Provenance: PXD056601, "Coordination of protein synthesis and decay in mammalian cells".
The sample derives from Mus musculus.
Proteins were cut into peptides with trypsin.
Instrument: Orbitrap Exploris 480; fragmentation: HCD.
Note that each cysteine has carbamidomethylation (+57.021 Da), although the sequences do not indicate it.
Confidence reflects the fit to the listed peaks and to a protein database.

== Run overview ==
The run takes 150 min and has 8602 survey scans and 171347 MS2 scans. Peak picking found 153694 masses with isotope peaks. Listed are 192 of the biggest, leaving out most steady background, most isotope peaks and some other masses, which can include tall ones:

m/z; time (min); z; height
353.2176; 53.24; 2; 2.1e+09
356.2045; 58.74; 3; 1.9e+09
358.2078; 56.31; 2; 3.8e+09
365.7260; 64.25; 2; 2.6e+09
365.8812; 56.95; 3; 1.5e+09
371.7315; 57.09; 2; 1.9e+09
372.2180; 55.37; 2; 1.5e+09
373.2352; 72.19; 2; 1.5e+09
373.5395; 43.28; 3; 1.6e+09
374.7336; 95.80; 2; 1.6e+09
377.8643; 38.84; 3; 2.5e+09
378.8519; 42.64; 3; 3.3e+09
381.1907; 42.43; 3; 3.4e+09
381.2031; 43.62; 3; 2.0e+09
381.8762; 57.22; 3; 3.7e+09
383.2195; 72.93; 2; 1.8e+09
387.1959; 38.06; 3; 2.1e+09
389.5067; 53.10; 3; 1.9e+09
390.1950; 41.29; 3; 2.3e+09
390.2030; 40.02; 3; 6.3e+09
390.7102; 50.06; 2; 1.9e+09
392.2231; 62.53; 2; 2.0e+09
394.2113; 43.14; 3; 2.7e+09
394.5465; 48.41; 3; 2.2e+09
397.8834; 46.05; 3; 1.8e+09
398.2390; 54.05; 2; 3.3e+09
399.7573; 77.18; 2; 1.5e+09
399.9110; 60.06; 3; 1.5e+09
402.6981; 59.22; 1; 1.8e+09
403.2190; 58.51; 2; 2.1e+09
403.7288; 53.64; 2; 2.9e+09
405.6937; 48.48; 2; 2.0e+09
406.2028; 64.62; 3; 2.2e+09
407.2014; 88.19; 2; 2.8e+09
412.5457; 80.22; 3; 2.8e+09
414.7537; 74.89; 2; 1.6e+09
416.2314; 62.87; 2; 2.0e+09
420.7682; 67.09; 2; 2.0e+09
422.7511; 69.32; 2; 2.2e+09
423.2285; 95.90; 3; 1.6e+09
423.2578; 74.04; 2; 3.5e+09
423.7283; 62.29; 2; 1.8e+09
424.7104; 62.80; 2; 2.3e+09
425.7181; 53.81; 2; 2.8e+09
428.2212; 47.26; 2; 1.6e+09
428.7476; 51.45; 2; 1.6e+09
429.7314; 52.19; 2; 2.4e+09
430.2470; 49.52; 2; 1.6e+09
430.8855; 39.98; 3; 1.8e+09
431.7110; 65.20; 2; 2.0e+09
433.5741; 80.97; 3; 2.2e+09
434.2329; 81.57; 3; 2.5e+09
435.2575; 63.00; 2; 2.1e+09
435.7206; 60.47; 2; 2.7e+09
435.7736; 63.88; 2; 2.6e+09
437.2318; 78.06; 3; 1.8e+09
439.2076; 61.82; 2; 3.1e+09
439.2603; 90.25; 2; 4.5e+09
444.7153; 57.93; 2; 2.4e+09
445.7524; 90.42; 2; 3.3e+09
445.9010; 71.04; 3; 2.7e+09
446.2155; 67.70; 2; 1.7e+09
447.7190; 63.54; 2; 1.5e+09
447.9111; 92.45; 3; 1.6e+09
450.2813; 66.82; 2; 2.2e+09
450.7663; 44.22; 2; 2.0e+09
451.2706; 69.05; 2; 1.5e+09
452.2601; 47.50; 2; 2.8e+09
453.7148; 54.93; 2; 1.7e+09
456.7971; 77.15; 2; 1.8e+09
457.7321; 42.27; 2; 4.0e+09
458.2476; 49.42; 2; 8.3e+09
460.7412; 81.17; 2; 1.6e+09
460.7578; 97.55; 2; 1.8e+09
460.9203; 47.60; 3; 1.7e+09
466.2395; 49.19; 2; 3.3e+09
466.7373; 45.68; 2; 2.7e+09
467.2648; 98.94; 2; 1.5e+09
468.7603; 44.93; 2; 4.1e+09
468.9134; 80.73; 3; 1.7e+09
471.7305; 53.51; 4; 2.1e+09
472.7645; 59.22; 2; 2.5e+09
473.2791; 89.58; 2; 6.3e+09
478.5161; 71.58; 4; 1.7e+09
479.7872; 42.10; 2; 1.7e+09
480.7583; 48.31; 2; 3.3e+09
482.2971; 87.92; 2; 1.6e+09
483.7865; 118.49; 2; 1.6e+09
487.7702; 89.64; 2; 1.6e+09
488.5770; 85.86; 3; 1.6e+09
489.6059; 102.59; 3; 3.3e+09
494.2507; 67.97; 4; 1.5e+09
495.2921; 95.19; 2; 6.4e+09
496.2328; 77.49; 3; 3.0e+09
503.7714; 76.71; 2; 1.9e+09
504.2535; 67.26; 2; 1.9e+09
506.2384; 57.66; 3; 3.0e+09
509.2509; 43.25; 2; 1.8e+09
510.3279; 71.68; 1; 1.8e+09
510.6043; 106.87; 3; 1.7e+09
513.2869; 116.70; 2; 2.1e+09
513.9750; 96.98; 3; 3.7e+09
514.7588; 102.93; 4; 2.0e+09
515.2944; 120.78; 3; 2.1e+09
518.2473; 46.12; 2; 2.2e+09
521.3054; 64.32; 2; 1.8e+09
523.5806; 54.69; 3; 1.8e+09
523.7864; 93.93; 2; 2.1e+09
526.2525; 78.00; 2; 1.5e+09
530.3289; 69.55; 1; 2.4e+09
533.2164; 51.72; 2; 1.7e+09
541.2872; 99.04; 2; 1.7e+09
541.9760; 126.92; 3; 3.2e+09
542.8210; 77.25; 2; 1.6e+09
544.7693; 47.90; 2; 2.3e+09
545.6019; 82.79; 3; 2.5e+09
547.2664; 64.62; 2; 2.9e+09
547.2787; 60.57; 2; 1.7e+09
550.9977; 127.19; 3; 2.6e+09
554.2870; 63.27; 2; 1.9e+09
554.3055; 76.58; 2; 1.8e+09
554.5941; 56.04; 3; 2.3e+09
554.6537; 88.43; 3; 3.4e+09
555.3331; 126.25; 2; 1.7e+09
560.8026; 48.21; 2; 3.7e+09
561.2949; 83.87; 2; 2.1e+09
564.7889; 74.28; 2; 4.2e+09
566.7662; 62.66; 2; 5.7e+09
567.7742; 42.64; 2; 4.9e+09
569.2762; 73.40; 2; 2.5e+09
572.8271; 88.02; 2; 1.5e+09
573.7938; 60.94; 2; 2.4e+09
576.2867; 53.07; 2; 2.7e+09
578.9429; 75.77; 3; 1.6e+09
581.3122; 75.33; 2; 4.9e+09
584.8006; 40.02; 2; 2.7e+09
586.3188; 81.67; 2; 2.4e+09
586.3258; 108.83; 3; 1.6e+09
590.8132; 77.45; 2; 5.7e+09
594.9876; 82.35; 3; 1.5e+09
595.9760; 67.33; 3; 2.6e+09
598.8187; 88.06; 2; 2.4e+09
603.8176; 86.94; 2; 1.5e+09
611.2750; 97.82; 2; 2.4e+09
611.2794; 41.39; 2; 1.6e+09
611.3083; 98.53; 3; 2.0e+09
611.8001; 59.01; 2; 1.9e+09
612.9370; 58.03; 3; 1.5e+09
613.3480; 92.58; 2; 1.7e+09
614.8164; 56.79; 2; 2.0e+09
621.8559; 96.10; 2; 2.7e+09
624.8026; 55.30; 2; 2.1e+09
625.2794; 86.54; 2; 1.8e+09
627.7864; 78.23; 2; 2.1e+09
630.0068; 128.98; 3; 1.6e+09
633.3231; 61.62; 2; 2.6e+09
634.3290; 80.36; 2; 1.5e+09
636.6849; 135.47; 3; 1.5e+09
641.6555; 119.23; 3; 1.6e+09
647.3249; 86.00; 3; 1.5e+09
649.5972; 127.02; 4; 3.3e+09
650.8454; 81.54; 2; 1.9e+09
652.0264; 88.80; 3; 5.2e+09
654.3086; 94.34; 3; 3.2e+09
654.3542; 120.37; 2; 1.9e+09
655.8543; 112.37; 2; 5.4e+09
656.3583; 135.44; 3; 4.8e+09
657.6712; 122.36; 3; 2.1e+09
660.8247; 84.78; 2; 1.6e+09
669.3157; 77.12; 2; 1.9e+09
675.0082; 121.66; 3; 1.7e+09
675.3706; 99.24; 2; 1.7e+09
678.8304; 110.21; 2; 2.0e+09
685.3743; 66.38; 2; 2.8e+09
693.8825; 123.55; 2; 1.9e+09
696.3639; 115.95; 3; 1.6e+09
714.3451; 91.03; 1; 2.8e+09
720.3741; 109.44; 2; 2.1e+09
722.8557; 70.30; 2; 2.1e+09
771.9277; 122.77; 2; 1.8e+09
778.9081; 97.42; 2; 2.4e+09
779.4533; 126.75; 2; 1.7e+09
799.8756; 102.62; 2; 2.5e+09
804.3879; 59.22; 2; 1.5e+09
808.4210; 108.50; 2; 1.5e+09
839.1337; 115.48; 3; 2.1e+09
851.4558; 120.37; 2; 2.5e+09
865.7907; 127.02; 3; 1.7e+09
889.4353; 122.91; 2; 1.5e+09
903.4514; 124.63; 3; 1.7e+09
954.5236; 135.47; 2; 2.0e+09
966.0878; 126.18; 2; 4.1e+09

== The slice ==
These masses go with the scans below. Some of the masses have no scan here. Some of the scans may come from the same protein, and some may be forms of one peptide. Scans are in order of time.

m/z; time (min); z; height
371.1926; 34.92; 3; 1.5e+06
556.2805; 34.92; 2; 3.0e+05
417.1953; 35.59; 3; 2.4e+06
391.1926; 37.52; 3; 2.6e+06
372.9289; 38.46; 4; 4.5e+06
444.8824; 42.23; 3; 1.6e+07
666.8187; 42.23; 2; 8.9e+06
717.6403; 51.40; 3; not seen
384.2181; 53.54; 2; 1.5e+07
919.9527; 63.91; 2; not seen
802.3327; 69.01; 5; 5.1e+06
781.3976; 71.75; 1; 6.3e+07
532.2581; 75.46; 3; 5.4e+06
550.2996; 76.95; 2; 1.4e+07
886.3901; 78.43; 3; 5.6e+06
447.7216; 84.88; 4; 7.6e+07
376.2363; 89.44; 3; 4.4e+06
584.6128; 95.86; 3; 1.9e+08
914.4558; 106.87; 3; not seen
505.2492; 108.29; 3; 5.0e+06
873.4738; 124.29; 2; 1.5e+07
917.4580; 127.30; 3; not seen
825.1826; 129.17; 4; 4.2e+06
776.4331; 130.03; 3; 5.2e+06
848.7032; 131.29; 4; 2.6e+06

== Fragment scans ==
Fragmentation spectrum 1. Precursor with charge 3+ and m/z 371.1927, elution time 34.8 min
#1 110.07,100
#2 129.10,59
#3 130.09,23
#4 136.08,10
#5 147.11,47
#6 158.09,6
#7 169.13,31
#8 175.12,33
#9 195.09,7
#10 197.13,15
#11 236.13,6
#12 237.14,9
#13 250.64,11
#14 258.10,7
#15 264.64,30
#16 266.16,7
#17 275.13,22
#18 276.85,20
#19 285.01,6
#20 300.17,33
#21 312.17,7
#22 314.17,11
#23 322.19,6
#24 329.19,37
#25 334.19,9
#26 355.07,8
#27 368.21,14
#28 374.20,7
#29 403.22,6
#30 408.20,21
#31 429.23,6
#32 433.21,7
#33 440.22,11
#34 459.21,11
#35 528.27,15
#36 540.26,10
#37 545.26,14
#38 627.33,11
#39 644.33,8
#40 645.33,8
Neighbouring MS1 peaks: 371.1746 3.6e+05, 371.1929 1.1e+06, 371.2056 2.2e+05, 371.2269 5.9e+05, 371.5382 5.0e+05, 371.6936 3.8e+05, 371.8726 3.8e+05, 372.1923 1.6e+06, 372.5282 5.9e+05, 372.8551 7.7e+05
Best candidate: HKYPEQPGR
Estimated confidence: 0.98
Source protein: Retinoic acid receptor RXR-alpha (Rxra, P28700)
Fragment assignments:
mz,ion
175.12,y1 +R
329.19,y3 +PG
266.16,b2 +HK
429.23,b3 +Y
158.09,y1-NH3
312.17,y3-NH3
440.22,y4-NH3
110.07,immonium H
136.08,immonium Y

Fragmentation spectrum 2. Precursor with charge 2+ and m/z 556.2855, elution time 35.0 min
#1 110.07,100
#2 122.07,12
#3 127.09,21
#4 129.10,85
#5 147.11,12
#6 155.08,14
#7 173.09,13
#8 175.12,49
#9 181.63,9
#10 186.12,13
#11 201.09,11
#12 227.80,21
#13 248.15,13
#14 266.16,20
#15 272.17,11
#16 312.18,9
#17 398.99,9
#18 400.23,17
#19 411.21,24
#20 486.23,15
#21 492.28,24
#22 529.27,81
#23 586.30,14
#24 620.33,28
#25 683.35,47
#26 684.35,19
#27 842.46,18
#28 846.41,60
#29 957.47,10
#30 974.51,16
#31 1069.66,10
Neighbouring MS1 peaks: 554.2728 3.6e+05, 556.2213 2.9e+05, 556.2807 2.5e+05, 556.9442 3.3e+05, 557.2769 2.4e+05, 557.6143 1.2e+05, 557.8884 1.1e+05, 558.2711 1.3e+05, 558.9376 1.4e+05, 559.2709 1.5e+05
Best candidate: HKYPEQPGR
Estimated confidence: 0.99
Source protein: Retinoic acid receptor RXR-alpha (Rxra, P28700)
Fragment assignments:
mz,ion
175.12,y1 +R
586.30,y5
683.35,y6 +P
846.41,y7 +Y
974.51,y8 +K
266.16,b2 +HK
957.47,y8-NH3
248.15,b2-H2O
411.21,b3-H2O
127.09,internal-PG-CO
155.08,internal-PG
110.07,immonium H

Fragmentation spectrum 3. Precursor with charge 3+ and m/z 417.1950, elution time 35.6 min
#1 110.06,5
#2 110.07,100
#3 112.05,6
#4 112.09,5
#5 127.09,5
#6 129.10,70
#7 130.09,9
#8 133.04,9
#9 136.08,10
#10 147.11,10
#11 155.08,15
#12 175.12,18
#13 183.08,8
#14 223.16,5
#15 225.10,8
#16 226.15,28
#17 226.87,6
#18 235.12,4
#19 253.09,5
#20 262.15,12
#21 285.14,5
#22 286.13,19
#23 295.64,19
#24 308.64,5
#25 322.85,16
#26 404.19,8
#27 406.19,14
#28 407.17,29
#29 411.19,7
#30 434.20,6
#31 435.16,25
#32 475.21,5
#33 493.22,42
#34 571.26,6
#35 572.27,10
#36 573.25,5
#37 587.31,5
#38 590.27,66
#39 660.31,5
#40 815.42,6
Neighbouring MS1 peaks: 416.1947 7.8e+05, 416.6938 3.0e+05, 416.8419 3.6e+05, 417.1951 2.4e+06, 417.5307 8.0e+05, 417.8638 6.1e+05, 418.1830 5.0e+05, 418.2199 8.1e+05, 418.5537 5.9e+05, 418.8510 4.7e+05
Best candidate: [Gln->pyro-Glu]-QADHPKPSACR
Estimated confidence: 0.99
Source protein: Cyclin-dependent kinase inhibitor 1B (Cdkn1b, Q4FJM2)
Fragment assignments:
mz,ion
175.12,y1 +R
406.19,y3 +AC
493.22,y4 +S
590.27,y5 +P
295.64,y5^2
815.42,y7 +PK
183.08,b2 +[Gln->pyro-Glu]-QA
435.16,b4 +DH
660.31,b6 +PK
475.21,y4-H2O
572.27,y5-H2O
155.08,a2
407.17,a4
411.19,precursor-H2O^3
225.10,internal-DH-CO
226.15,internal-PK
235.12,internal-HP
253.09,internal-DH
110.07,immonium H
112.09,immonium R-NH3
133.04,immonium C(cam)

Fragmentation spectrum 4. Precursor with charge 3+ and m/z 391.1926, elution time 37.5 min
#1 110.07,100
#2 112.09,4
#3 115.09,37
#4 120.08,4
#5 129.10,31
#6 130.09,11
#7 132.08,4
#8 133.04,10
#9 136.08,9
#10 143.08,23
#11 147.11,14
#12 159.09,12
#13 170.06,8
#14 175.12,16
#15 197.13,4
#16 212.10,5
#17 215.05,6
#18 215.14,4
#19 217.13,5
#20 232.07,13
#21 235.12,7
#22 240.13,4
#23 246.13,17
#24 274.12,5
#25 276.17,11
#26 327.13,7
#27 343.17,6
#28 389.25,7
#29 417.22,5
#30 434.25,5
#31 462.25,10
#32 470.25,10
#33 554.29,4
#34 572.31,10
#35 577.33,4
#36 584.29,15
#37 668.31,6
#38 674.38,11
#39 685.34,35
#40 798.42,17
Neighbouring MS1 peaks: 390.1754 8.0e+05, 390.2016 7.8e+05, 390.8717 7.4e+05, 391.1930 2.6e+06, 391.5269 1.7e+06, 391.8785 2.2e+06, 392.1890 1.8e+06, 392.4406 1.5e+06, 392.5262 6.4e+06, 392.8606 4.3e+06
Best candidate: AAACLTNGHTR
Estimated confidence: 0.99
Source protein: Ceramide synthase 4 (Cers4, Q9D6J1)
Fragment assignments:
mz,ion
175.12,y1 +R
276.17,y2 +T
470.25,y4 +GH
584.29,y5 +N
685.34,y6 +T
343.17,y6^2
798.42,y7 +L
143.08,b2 +AA
668.31,y6-NH3
115.09,a2
197.13,internal-LT-H2O
215.14,internal-LT
232.07,internal-AC
110.07,immonium H
112.09,immonium R-NH3
133.04,immonium C(cam)

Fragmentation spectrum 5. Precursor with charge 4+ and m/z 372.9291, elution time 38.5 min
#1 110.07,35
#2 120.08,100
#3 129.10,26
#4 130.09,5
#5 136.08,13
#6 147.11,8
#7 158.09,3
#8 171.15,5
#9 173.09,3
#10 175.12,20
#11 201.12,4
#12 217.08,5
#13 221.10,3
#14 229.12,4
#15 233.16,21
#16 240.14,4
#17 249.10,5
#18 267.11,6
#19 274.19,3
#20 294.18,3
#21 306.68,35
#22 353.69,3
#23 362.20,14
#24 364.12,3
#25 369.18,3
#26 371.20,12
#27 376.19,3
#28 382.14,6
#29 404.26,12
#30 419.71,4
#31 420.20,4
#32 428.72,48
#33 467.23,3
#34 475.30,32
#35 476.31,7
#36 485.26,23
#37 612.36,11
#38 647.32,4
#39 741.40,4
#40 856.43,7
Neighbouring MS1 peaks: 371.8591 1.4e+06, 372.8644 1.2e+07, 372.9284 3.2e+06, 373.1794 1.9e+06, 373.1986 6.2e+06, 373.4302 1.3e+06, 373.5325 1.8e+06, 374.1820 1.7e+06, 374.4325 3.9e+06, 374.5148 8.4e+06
Best candidate: AEKEPEGTSHEFK
Estimated confidence: 0.90
Source protein: Metal-response element-binding transcription factor 2 (Mtf2, Q02395)
Fragment assignments:
mz,ion
147.11,y1 +K
294.18,y2 +F
647.32,y5 +SHE
129.10,y1-H2O
130.09,y1-NH3
221.10,b4-NH3^2
173.09,a2
110.07,immonium H
120.08,immonium F
Further peaks fit a co-eluting peptide: FIDEHATKR (3+, m/z 372.86): y1 175.12, y3 404.26, y4 475.30, y5 612.36, y6 741.40, y7 856.43

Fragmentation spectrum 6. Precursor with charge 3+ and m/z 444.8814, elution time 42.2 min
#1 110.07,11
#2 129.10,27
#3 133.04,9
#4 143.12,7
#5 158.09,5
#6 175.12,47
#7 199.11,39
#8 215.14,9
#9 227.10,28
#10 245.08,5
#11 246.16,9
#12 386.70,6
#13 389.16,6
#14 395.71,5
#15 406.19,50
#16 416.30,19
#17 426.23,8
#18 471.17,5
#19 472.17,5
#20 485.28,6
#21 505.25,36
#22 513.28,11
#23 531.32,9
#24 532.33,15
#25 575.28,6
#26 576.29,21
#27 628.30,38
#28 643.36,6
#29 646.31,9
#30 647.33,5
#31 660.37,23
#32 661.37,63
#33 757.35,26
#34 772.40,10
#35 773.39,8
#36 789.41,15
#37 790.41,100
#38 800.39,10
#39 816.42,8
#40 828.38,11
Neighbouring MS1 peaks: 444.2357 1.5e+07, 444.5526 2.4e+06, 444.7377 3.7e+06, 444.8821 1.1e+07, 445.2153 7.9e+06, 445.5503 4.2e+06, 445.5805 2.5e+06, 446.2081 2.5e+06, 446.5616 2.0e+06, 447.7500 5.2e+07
Best candidate: LRGGEDEAVCAR
Estimated confidence: 0.99
Source protein: Microtubule-associated protein 1S (Map1s, Q8C052)
Fragment assignments:
mz,ion
175.12,y1 +R
246.16,y2 +A
406.19,y3 +C
505.25,y4 +V
576.29,y5 +A
513.28,b5
628.30,b6 +D
757.35,b7 +E
828.38,b8 +A
158.09,y1-NH3
389.16,y3-NH3
485.28,a5
800.39,a8
133.04,immonium C(cam)

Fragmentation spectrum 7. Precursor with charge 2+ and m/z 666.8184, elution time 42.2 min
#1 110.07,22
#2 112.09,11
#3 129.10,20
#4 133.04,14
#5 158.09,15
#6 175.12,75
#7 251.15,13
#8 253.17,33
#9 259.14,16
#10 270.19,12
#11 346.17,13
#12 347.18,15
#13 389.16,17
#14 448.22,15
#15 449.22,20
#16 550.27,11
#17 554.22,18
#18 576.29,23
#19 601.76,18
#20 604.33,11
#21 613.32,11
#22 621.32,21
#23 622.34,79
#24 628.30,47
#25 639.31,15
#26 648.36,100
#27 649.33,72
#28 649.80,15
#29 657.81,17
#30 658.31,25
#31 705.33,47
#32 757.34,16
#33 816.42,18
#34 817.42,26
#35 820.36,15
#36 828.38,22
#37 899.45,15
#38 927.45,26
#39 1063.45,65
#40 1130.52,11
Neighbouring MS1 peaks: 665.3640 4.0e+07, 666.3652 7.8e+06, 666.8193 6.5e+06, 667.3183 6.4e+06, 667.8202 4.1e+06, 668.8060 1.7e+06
The same neutral mass as scan 6, in a different charge state and at about the same time. Recurring here: that scan's b6, b7, b8, y1 and y5.
Best candidate: LRGGEDEAVCAR
Estimated confidence: 0.99
Source protein: Microtubule-associated protein 1S (Map1s, Q8C052)
Fragment assignments:
mz,ion
175.12,y1 +R
576.29,y5
705.33,y6 +E
820.36,y7 +D
1063.45,y10 +GGE
270.19,b2 +LR
628.30,b6
757.34,b7 +E
828.38,b8 +A
927.45,b9 +V
158.09,y1-NH3
389.16,y3-NH3
601.76,y11-NH3^2
253.17,b2-NH3
899.45,a9
657.81,precursor-H2O^2
658.31,precursor-NH3^2
112.09,immonium R-NH3
133.04,immonium C(cam)

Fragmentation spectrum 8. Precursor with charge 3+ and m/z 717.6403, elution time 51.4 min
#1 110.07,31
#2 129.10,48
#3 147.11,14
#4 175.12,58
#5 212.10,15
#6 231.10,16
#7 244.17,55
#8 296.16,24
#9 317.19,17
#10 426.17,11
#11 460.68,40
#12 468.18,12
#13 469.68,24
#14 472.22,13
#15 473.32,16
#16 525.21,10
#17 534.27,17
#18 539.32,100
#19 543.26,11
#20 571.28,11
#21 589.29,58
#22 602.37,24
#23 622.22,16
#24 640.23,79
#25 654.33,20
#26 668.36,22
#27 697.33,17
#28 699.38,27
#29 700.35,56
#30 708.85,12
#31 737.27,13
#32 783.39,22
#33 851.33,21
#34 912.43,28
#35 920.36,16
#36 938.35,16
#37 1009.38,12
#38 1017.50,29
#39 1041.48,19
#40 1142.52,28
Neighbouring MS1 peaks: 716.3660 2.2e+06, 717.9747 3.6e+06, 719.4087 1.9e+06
Best candidate: DGAHSGDPNSATEEDEPPTPK
Estimated confidence: 0.99
Source protein: TBC1 domain family member 9B (Tbc1d9b, Q5SVR0)
Fragment assignments:
mz,ion
147.11,y1 +K
244.17,y2 +P
539.32,y5 +PPT
668.36,y6 +E
783.39,y7 +D
912.43,y8 +E
1041.48,y9 +E
1142.52,y10 +T
468.18,b5
525.21,b6 +G
640.23,b7 +D
851.33,b9 +PN
426.17,b9^2
938.35,b10 +S
469.68,b10^2
129.10,y1-H2O
622.22,b7-H2O
920.36,b10-H2O
460.68,b10-H2O^2
212.10,internal-PN
231.10,internal-TE
296.16,internal-PPT
110.07,immonium H

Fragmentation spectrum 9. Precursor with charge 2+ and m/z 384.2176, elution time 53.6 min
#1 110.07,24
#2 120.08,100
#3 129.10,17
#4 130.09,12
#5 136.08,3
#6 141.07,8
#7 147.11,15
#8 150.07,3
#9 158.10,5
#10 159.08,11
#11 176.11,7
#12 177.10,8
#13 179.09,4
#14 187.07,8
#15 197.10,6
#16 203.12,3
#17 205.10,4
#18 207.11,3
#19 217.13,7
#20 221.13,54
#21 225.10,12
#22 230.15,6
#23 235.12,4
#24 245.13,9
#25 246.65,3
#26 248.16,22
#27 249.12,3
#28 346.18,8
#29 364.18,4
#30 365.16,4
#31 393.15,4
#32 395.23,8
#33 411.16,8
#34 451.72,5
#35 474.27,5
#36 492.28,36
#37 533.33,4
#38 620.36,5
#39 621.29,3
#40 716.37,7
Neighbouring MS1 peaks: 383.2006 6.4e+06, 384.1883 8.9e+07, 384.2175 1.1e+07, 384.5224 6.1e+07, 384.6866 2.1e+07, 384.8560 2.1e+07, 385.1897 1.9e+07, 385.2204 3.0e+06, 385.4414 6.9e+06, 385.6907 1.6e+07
Best candidate: FSALTTK
Estimated confidence: 0.95
Source protein: TBC1 domain family member 9B (Tbc1d9b, Q5SVR0)
Fragment assignments:
mz,ion
147.11,y1 +K
248.16,y2 +T
533.33,y5 +ALT
620.36,y6 +S
129.10,y1-H2O
130.09,y1-NH3
230.15,y2-H2O
207.11,a2
120.08,immonium F

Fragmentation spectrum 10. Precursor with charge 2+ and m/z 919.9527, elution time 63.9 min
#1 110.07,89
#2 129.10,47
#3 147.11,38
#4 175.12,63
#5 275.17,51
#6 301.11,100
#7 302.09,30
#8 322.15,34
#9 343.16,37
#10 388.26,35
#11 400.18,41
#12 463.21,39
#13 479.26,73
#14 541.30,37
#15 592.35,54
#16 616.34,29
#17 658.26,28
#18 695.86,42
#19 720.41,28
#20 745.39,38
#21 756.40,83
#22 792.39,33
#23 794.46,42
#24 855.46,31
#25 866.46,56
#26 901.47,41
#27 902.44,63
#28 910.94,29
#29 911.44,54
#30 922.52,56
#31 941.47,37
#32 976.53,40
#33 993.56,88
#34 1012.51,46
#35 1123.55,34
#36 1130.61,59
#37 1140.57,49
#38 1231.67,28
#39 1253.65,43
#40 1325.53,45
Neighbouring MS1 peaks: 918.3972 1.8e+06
Best candidate: WYEETHAQHQALGIR
Estimated confidence: 0.99
Source protein: Microtubule-associated protein 1S (Map1s, Q8C052)
Fragment assignments:
mz,ion
175.12,y1 +R
794.46,y7
922.52,y8 +Q
993.56,y9 +A
1130.61,y10 +H
1231.67,y11 +T
616.34,y11^2
976.53,y9-NH3
322.15,a2
910.94,precursor-H2O^2
911.44,precursor-NH3^2
110.07,immonium H

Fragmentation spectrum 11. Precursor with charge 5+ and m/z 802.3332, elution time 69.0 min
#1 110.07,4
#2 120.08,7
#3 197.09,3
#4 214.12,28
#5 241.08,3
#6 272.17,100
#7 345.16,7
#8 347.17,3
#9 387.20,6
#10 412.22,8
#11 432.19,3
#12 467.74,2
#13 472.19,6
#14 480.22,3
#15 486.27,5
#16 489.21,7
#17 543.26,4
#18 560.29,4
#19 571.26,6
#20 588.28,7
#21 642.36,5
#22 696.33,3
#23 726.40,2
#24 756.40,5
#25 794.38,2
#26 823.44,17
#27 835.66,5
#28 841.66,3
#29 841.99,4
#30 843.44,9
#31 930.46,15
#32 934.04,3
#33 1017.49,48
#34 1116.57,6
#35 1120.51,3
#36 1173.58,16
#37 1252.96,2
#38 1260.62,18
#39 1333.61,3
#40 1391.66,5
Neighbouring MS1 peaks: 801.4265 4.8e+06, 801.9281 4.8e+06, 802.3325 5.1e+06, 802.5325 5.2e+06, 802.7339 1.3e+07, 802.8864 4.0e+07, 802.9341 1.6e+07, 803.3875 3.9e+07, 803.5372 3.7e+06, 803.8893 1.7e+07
Best candidate: AAEAHPQDDHVEEECFHDCSASFEEEQPGAHVAGSK
Estimated confidence: 0.60
Source protein: Tetratricopeptide repeat protein 1 (Ttc1, Q91Z38), if the peptide is right
Fragment assignments:
mz,ion
726.40,y8
823.44,y9 +P
412.22,y9^2
480.22,b5
841.66,b22^3
467.74,y10-NH3^2
1252.96,b22-H2O^2
110.07,immonium H
120.08,immonium F
Further peaks fit a co-eluting peptide: VNMSGVSSSNGVVDPR (2+, m/z 802.89): b2 214.12, y2 272.17, b3 345.16, b4 432.19, y4 486.27, b5 489.21, b6 588.28, y6 642.36, y7 756.40, y8 843.44, y9 930.46, y10 1017.49, y11 1116.57, y12 1173.58, y13 1260.62, b14 1333.61, y14 1391.66

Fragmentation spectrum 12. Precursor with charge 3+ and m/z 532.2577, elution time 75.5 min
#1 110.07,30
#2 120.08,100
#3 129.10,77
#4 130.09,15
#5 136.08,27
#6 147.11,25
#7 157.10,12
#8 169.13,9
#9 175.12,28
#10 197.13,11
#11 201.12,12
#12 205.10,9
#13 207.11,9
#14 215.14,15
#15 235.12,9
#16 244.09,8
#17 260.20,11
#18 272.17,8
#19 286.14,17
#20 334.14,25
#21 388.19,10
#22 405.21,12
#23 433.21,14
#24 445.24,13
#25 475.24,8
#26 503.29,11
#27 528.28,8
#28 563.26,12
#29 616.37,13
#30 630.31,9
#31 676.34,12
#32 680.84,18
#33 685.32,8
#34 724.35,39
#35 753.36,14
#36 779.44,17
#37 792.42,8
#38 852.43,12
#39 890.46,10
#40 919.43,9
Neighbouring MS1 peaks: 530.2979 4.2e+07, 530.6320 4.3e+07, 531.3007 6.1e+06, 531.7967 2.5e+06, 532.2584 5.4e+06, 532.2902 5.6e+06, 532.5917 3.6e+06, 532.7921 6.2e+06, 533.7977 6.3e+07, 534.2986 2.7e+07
Best candidate: FSNLRADDIEQMR
Estimated confidence: 0.90
Source protein: TBC1 domain family member 9B (Tbc1d9b, Q5SVR0)
Fragment assignments:
mz,ion
175.12,y1 +R
563.26,y4 +EQM
676.34,y5 +I
680.84,y11^2
724.35,y12^2 +S
919.43,b8
207.11,a2
120.08,immonium F

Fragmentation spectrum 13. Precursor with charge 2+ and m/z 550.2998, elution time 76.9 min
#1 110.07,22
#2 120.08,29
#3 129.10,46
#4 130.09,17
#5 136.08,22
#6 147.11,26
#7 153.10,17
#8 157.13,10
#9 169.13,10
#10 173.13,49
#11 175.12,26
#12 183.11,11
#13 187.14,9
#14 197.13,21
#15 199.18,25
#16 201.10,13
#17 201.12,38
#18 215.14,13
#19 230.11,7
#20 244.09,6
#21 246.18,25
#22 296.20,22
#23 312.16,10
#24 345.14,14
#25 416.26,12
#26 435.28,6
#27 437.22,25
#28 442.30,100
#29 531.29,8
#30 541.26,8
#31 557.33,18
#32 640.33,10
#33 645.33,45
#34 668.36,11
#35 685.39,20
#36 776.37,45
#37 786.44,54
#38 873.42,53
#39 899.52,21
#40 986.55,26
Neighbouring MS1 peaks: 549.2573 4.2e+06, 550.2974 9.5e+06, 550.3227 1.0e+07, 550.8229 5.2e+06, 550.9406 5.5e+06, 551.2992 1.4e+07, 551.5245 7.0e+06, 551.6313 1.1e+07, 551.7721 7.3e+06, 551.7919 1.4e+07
Best candidate: LLPMNDQIR
Estimated confidence: 0.99
Source protein: Uracil phosphoribosyltransferase homolog (Uprt, B1AVZ0)
Fragment assignments:
mz,ion
175.12,y1 +R
416.26,y3 +QI
531.29,y4 +D
645.33,y5 +N
776.37,y6 +M
873.42,y7 +P
437.22,y7^2
199.18,a2
Further peaks fit a co-eluting peptide: LSLTQDPVVK (2+, m/z 550.32): y1 147.11, b2 201.12, y2 246.18, y4 442.30, y5 557.33, y6 685.39, y7 786.44, y8 899.52, y9 986.55

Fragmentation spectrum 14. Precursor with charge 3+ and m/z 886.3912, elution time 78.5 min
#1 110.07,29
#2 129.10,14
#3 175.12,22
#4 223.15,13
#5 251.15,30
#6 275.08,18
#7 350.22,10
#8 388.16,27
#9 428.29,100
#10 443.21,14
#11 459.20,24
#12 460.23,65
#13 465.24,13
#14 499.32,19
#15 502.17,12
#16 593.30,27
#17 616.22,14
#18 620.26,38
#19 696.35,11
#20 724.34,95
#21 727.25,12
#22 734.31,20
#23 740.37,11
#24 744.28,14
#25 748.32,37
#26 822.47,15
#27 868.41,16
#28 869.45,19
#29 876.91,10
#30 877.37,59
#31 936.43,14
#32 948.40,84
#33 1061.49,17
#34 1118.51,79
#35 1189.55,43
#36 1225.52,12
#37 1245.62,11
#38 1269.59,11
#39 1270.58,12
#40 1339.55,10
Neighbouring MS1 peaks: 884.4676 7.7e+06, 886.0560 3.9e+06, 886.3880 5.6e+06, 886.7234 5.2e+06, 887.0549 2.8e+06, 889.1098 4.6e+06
Best candidate: HLVDQMPDSSDNQAGLAEQCPGMR via the M+1 peak
Estimated confidence: 0.99
Source protein: Cyclin-dependent kinase inhibitor 1B (Cdkn1b, Q4FJM2)
Fragment assignments:
mz,ion
175.12,y1 +R
460.23,y4 +PGM
620.26,y5 +C
748.32,y6 +Q
877.37,y7 +E
948.40,y8 +A
1061.49,y9 +L
1118.51,y10 +G
1189.55,y11 +A
251.15,b2 +HL
350.22,b3 +V
465.24,b4 +D
593.30,b5 +Q
724.34,b6 +M
936.43,b8 +PD
1225.52,b11 +SSD
1339.55,b12 +N
734.31,b13^2 +Q
443.21,y4-NH3
223.15,a2
696.35,a6
502.17,internal-PDSSD
616.22,internal-PDSSDN
110.07,immonium H

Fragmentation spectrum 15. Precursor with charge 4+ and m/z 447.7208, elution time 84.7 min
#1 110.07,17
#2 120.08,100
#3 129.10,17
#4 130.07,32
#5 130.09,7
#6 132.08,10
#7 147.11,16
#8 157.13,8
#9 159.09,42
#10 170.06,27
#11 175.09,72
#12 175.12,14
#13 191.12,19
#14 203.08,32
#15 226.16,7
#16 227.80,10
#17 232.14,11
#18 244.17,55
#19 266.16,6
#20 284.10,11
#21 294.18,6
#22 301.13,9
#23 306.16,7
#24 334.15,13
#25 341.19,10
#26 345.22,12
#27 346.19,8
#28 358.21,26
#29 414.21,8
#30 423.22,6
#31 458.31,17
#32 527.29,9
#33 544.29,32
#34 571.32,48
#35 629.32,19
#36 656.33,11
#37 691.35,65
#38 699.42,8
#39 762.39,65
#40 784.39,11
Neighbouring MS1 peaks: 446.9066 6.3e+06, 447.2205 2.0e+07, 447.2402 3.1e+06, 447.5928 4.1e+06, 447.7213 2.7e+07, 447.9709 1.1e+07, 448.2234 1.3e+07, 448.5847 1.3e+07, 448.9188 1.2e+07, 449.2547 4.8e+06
Best candidate: WNFDFQNHKPLEGR
Estimated confidence: 0.90
Source protein: Cyclin-dependent kinase inhibitor 1B (Cdkn1b, Q4FJM2)
Fragment assignments:
mz,ion
175.12,y1 +R
232.14,y2 +G
571.32,y5 +PLE
699.42,y6 +K
301.13,b2 +WN
284.10,b2-NH3
110.07,immonium H
120.08,immonium F
159.09,immonium W
Further peaks fit a co-eluting peptide: MAFWNPK (2+, m/z 447.22): y1 147.11, b2 203.08, y2 244.17, y3 358.21, y4 544.29, y5 691.35, y6 762.39

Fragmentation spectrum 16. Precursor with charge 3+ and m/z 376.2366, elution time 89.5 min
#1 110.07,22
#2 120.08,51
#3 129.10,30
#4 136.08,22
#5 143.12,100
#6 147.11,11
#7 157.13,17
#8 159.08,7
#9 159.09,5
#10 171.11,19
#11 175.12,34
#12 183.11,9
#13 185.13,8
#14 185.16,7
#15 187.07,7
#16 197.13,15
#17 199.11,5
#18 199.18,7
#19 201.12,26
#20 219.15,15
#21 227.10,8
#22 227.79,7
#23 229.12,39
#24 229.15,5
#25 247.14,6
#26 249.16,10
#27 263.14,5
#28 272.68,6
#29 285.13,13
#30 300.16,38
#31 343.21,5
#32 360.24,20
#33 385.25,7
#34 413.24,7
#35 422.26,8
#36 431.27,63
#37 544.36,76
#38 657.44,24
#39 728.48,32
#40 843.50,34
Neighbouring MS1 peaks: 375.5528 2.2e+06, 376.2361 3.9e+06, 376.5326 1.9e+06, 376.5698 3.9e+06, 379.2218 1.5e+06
Best candidate: AVLDALLAGKR
Estimated confidence: 0.99
Source protein: Microtubule-associated protein 1S (Map1s, Q8C052)
Fragment assignments:
mz,ion
175.12,y1 +R
360.24,y3 +GK
431.27,y4 +A
544.36,y5 +L
272.68,y5^2
657.44,y6 +L
728.48,y7 +A
843.50,y8 +D
422.26,y8^2
171.11,b2 +AV
343.21,y3-NH3
143.12,a2
157.13,internal-AL-CO
159.08,internal-DA-CO
185.13,internal-AL
187.07,internal-DA
201.12,internal-LD-CO
229.12,internal-LD
300.16,internal-LDA
413.24,internal-LDAL

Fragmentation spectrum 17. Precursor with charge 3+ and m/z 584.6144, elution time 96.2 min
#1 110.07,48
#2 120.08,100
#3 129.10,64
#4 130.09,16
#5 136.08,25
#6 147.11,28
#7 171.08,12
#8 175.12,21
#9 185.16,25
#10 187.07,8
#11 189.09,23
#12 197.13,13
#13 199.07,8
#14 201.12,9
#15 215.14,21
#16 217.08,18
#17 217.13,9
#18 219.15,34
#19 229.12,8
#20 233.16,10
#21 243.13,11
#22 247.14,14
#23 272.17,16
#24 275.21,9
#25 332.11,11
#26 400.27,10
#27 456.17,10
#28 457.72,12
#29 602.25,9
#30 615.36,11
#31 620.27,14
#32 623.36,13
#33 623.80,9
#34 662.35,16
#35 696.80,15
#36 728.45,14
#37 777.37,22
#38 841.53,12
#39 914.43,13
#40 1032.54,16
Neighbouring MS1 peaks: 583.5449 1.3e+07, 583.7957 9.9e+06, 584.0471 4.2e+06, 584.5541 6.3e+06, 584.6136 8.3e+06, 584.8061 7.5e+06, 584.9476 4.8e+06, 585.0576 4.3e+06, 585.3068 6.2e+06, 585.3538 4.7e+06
Best candidate: SEDCKVPEDLFNGLK via the M+1 peak
Estimated confidence: 0.75
Source protein: Tetratricopeptide repeat protein 1 (Ttc1, Q91Z38), if the peptide is right
Fragment assignments:
mz,ion
147.11,y1 +K
1032.54,y9
217.08,b2 +SE
332.11,b3 +D
129.10,y1-H2O
130.09,y1-NH3
199.07,b2-H2O
189.09,a2
120.08,immonium F

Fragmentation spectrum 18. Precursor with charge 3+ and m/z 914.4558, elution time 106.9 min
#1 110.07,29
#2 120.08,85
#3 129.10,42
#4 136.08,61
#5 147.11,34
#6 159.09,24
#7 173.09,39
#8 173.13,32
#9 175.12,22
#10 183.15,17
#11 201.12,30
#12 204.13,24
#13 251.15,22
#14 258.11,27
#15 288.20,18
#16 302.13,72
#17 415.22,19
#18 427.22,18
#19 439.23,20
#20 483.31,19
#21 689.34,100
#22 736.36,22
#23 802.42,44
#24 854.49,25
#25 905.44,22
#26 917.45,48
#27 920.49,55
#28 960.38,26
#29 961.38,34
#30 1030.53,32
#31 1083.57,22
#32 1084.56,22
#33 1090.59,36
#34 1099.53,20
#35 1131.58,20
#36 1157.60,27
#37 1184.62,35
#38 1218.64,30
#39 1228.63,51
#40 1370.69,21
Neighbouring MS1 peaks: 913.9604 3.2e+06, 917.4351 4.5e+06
Best candidate: TAELPLDKESVSENPTLDLPCSIGR
Estimated confidence: 0.99
Source protein: Metal-response element-binding transcription factor 2 (Mtf2, Q02395)
Fragment assignments:
mz,ion
175.12,y1 +R
689.34,y6
802.42,y7 +L
917.45,y8 +D
1030.53,y9 +L
1131.58,y10 +T
1228.63,y11 +P
736.36,y13^2 +EN
173.09,b2 +TA
302.13,b3 +E
415.22,b4 +L
427.22,internal-PTLD

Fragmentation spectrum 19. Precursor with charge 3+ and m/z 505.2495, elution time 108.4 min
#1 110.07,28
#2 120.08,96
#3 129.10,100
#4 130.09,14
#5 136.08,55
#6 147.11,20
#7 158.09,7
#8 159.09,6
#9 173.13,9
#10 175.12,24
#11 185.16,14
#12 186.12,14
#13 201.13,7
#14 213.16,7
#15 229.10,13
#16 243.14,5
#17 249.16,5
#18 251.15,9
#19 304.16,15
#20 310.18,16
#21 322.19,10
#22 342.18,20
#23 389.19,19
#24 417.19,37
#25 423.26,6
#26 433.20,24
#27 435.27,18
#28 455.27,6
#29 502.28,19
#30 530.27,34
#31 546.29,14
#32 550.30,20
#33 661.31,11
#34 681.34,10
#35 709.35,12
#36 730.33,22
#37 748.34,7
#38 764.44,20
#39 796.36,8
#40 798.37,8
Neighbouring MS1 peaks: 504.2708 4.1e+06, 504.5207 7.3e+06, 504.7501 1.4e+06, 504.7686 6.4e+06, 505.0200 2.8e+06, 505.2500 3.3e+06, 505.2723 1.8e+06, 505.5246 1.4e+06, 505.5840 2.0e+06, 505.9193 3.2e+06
Best candidate: KFIEMGFIDEER
Estimated confidence: 0.85
Source protein: Prolyl endopeptidase FAP (Fap, P97321)
Fragment assignments:
mz,ion
175.12,y1 +R
304.16,y2 +E
433.20,y3 +E
661.31,y5 +ID
158.09,y1-NH3
186.12,b3-H2O^2
120.08,immonium F

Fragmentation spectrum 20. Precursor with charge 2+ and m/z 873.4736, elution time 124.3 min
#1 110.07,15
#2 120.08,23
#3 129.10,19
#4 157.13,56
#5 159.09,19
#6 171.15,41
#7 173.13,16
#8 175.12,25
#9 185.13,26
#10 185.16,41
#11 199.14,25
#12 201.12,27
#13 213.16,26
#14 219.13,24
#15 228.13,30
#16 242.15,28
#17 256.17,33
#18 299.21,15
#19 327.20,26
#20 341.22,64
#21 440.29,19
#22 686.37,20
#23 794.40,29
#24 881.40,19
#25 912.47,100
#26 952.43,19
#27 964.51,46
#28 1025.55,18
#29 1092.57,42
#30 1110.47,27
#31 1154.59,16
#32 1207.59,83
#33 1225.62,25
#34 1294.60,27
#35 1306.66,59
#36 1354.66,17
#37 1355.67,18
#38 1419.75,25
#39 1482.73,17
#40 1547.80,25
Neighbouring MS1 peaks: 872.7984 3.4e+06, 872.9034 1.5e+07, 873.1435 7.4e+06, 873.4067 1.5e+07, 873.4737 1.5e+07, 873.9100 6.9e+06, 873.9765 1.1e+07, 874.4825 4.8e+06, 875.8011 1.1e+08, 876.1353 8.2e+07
Best candidate: VVGALVDQGIFEELTR
Estimated confidence: 0.99
Source protein: TBC1 domain family member 9B (Tbc1d9b, Q5SVR0)
Fragment assignments:
mz,ion
175.12,y1 +R
794.40,y6
964.51,y8 +GI
1092.57,y9 +Q
1207.59,y10 +D
1306.66,y11 +V
1419.75,y12 +L
1547.80,y14 +GA
199.14,b2 +VV
256.17,b3 +G
327.20,b4 +A
440.29,b5 +L
171.15,a2
299.21,a4
157.13,internal-AL-CO
185.13,internal-AL
228.13,internal-VGA
242.15,internal-GAL
120.08,immonium F
Further peaks fit a co-eluting peptide: LVQWGPGLVALQEAEIPEHFGAVR (3+, m/z 872.80): b2 213.16, b3 341.22, y6 686.37, y8 912.47, y9 1025.55, y10 1154.59, y11 1225.62, y13 1482.73

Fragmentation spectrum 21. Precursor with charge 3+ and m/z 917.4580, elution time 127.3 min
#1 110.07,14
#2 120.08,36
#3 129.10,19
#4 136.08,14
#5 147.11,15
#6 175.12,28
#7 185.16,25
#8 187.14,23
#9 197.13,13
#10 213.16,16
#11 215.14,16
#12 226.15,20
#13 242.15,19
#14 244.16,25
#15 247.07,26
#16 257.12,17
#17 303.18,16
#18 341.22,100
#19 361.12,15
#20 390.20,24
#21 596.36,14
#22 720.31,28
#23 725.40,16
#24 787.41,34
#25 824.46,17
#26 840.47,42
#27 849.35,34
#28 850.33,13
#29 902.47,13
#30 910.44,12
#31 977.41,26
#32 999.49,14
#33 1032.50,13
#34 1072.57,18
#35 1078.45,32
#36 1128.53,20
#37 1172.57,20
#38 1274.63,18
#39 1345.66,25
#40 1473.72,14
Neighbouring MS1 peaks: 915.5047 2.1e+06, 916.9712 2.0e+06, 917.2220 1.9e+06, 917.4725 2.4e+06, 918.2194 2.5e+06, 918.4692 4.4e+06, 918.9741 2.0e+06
Best candidate: MDNSTIEFLLLQASDGIHHWTPPK
Estimated confidence: 0.90
Source protein: Bis(5'-nucleosyl)-tetraphosphatase [asymmetrical] (Nudt2, P56380)
Fragment assignments:
mz,ion
147.11,y1 +K
244.16,y2 +P
341.22,y3 +P
902.47,y7
1072.57,y9 +GI
1274.63,y11 +SD
1345.66,y12 +A
1473.72,y13 +Q
247.07,b2 +MD
361.12,b3 +N
129.10,y1-H2O
226.15,y2-H2O
390.20,internal-IEF
110.07,immonium H
120.08,immonium F

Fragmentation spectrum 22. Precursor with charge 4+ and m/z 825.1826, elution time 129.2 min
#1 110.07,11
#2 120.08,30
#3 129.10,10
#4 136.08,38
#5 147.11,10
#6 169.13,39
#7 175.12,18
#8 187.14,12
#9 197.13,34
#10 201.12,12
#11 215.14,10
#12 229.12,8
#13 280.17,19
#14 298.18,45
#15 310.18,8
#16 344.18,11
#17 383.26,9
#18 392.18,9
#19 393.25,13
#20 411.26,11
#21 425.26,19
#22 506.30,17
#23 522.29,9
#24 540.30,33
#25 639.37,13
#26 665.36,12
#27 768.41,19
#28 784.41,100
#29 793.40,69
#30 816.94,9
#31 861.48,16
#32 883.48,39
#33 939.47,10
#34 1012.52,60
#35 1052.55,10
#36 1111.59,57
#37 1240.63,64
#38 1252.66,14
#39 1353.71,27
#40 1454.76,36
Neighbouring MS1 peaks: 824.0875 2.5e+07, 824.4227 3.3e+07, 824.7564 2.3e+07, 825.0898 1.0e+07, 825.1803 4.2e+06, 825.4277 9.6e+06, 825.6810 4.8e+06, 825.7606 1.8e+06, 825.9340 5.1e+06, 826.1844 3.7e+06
Best candidate: PAPLAAGSPVYLDLAYLPGGGAGHLDQNFFLR
Estimated confidence: 0.60
Source protein: Microtubule-associated protein 1S (Map1s, Q8C052), if the peptide is right
Fragment assignments:
mz,ion
175.12,y1 +R
939.47,y7
1052.55,y8 +L
793.40,y15^2
665.36,b8
861.48,b10 +PV
1252.66,b13 +YLD
392.18,internal-YLD
110.07,immonium H
120.08,immonium F
136.08,immonium Y

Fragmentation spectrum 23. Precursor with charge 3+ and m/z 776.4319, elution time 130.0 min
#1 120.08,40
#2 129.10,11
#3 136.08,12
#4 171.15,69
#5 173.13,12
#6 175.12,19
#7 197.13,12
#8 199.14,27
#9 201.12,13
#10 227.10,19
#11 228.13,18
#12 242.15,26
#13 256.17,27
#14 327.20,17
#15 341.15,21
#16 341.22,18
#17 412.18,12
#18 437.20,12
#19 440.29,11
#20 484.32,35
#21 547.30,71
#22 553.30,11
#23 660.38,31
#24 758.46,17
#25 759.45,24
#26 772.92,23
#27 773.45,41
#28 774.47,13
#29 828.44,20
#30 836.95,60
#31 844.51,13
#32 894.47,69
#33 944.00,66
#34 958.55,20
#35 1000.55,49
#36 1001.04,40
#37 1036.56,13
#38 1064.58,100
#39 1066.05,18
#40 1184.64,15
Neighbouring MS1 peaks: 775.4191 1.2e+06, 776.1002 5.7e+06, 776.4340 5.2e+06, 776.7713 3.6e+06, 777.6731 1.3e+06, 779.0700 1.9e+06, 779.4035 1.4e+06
Best candidate: VVGALVDQGIFEELTRDVLPR via the M+1 peak
Estimated confidence: 0.90
Source protein: TBC1 domain family member 9B (Tbc1d9b, Q5SVR0)
Fragment assignments:
mz,ion
175.12,y1 +R
484.32,y4 +VLP
772.92,y13^2
836.95,y14^2 +Q
894.47,y15^2 +D
944.00,y16^2 +V
1064.58,y19^2 +GAL
199.14,b2 +VV
256.17,b3 +G
327.20,b4 +A
440.29,b5 +L
828.44,y14-NH3^2
171.15,a2
228.13,internal-VGA
242.15,internal-GAL
341.22,internal-VGAL
120.08,immonium F

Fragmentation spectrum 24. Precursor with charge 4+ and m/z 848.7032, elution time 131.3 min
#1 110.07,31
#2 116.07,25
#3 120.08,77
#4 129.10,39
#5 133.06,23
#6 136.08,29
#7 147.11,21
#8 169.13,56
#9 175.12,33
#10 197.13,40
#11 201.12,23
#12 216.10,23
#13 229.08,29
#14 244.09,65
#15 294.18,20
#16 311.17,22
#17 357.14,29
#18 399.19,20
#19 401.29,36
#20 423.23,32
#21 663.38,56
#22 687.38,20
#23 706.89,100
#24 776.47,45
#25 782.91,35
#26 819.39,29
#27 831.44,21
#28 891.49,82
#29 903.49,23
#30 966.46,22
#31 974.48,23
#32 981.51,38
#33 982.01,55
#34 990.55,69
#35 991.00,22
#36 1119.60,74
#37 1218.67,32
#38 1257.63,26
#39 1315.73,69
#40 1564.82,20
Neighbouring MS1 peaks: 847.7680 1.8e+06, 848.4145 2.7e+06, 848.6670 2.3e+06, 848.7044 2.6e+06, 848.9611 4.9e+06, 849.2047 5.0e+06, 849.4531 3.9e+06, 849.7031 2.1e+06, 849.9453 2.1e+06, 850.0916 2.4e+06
Best candidate: QSISPPIPHLHALLTSGDDPPVEVDIFDLLR
Estimated confidence: 0.90
Source protein: TBC1 domain family member 9B (Tbc1d9b, Q5SVR0)
Fragment assignments:
mz,ion
175.12,y1 +R
401.29,y3 +LL
663.38,y5 +FD
776.47,y6 +I
891.49,y7 +D
990.55,y8 +V
1119.60,y9 +E
1218.67,y10 +V
1315.73,y11 +P
706.89,y12^2 +P
216.10,b2 +QS
311.17,b3-H2O
399.19,b4-NH3
981.51,b19-H2O^2
982.01,b19-NH3^2
169.13,internal-PV-CO
197.13,internal-PV
201.12,internal-SI
294.18,internal-PPV
423.23,internal-PPVE
110.07,immonium H
120.08,immonium F

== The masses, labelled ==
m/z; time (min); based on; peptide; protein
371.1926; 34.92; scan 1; HKYPEQPGR; Rxra
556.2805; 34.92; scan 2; HKYPEQPGR; Rxra
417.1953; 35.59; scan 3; [Gln->pyro-Glu]-QADHPKPSACR; Cdkn1b
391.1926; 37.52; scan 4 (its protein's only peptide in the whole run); AAACLTNGHTR; Cers4 (rests on one peptide)
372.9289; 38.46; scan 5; AEKEPEGTSHEFK; Mtf2
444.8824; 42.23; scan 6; LRGGEDEAVCAR; Map1s
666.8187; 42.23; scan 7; LRGGEDEAVCAR; Map1s
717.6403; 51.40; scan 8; DGAHSGDPNSATEEDEPPTPK; Tbc1d9b
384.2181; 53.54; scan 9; FSALTTK; Tbc1d9b
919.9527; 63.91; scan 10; WYEETHAQHQALGIR; Map1s
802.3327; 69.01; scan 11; AAEAHPQDDHVEEECFHDCSASFEEEQPGAHVAGSK (uncertain); Ttc1, if the peptide is right
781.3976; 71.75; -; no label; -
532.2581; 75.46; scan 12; FSNLRADDIEQMR; Tbc1d9b
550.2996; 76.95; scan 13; LLPMNDQIR; Uprt
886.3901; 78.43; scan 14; HLVDQMPDSSDNQAGLAEQCPGMR via the M+1 peak; Cdkn1b
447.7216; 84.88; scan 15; WNFDFQNHKPLEGR; Cdkn1b
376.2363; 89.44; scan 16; AVLDALLAGKR; Map1s
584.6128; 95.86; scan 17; SEDCKVPEDLFNGLK via the M+1 peak (uncertain); Ttc1, if the peptide is right
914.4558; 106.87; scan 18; TAELPLDKESVSENPTLDLPCSIGR; Mtf2
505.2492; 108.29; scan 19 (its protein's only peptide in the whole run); KFIEMGFIDEER; Fap (rests on one peptide)
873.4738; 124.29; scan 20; VVGALVDQGIFEELTR; Tbc1d9b
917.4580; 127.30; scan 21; MDNSTIEFLLLQASDGIHHWTPPK; Nudt2
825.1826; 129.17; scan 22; PAPLAAGSPVYLDLAYLPGGGAGHLDQNFFLR (uncertain); Map1s, if the peptide is right
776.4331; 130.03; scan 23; VVGALVDQGIFEELTRDVLPR via the M+1 peak; Tbc1d9b
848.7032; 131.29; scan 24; QSISPPIPHLHALLTSGDDPPVEVDIFDLLR; Tbc1d9b

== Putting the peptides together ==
- Scans 3, 14 and 15: 3 peptides of Cyclin-dependent kinase inhibitor 1B (Cdkn1b, Q4FJM2). These scans cover residues 20-30, 60-73 and 129-152 of its 197 residues.
- Scans 5 and 18: 2 peptides of Metal-response element-binding transcription factor 2 (Mtf2, Q02395). These scans cover residues 361-373 and 417-441 of its 593 residues.
- Scans 6, 7, 10 and 16: 3 peptides of Microtubule-associated protein 1S (Map1s, Q8C052). These scans cover residues 341-352, 905-915 and 937-951 of its 973 residues. Scan 22 may belong here too.
- Scans 8, 9, 12, 20, 23 and 24: 6 peptides of TBC1 domain family member 9B (Tbc1d9b, Q5SVR0). These scans cover residues 633-653, 739-769, 775-787, 1071-1077 and 1081-1101 of its 1263 residues.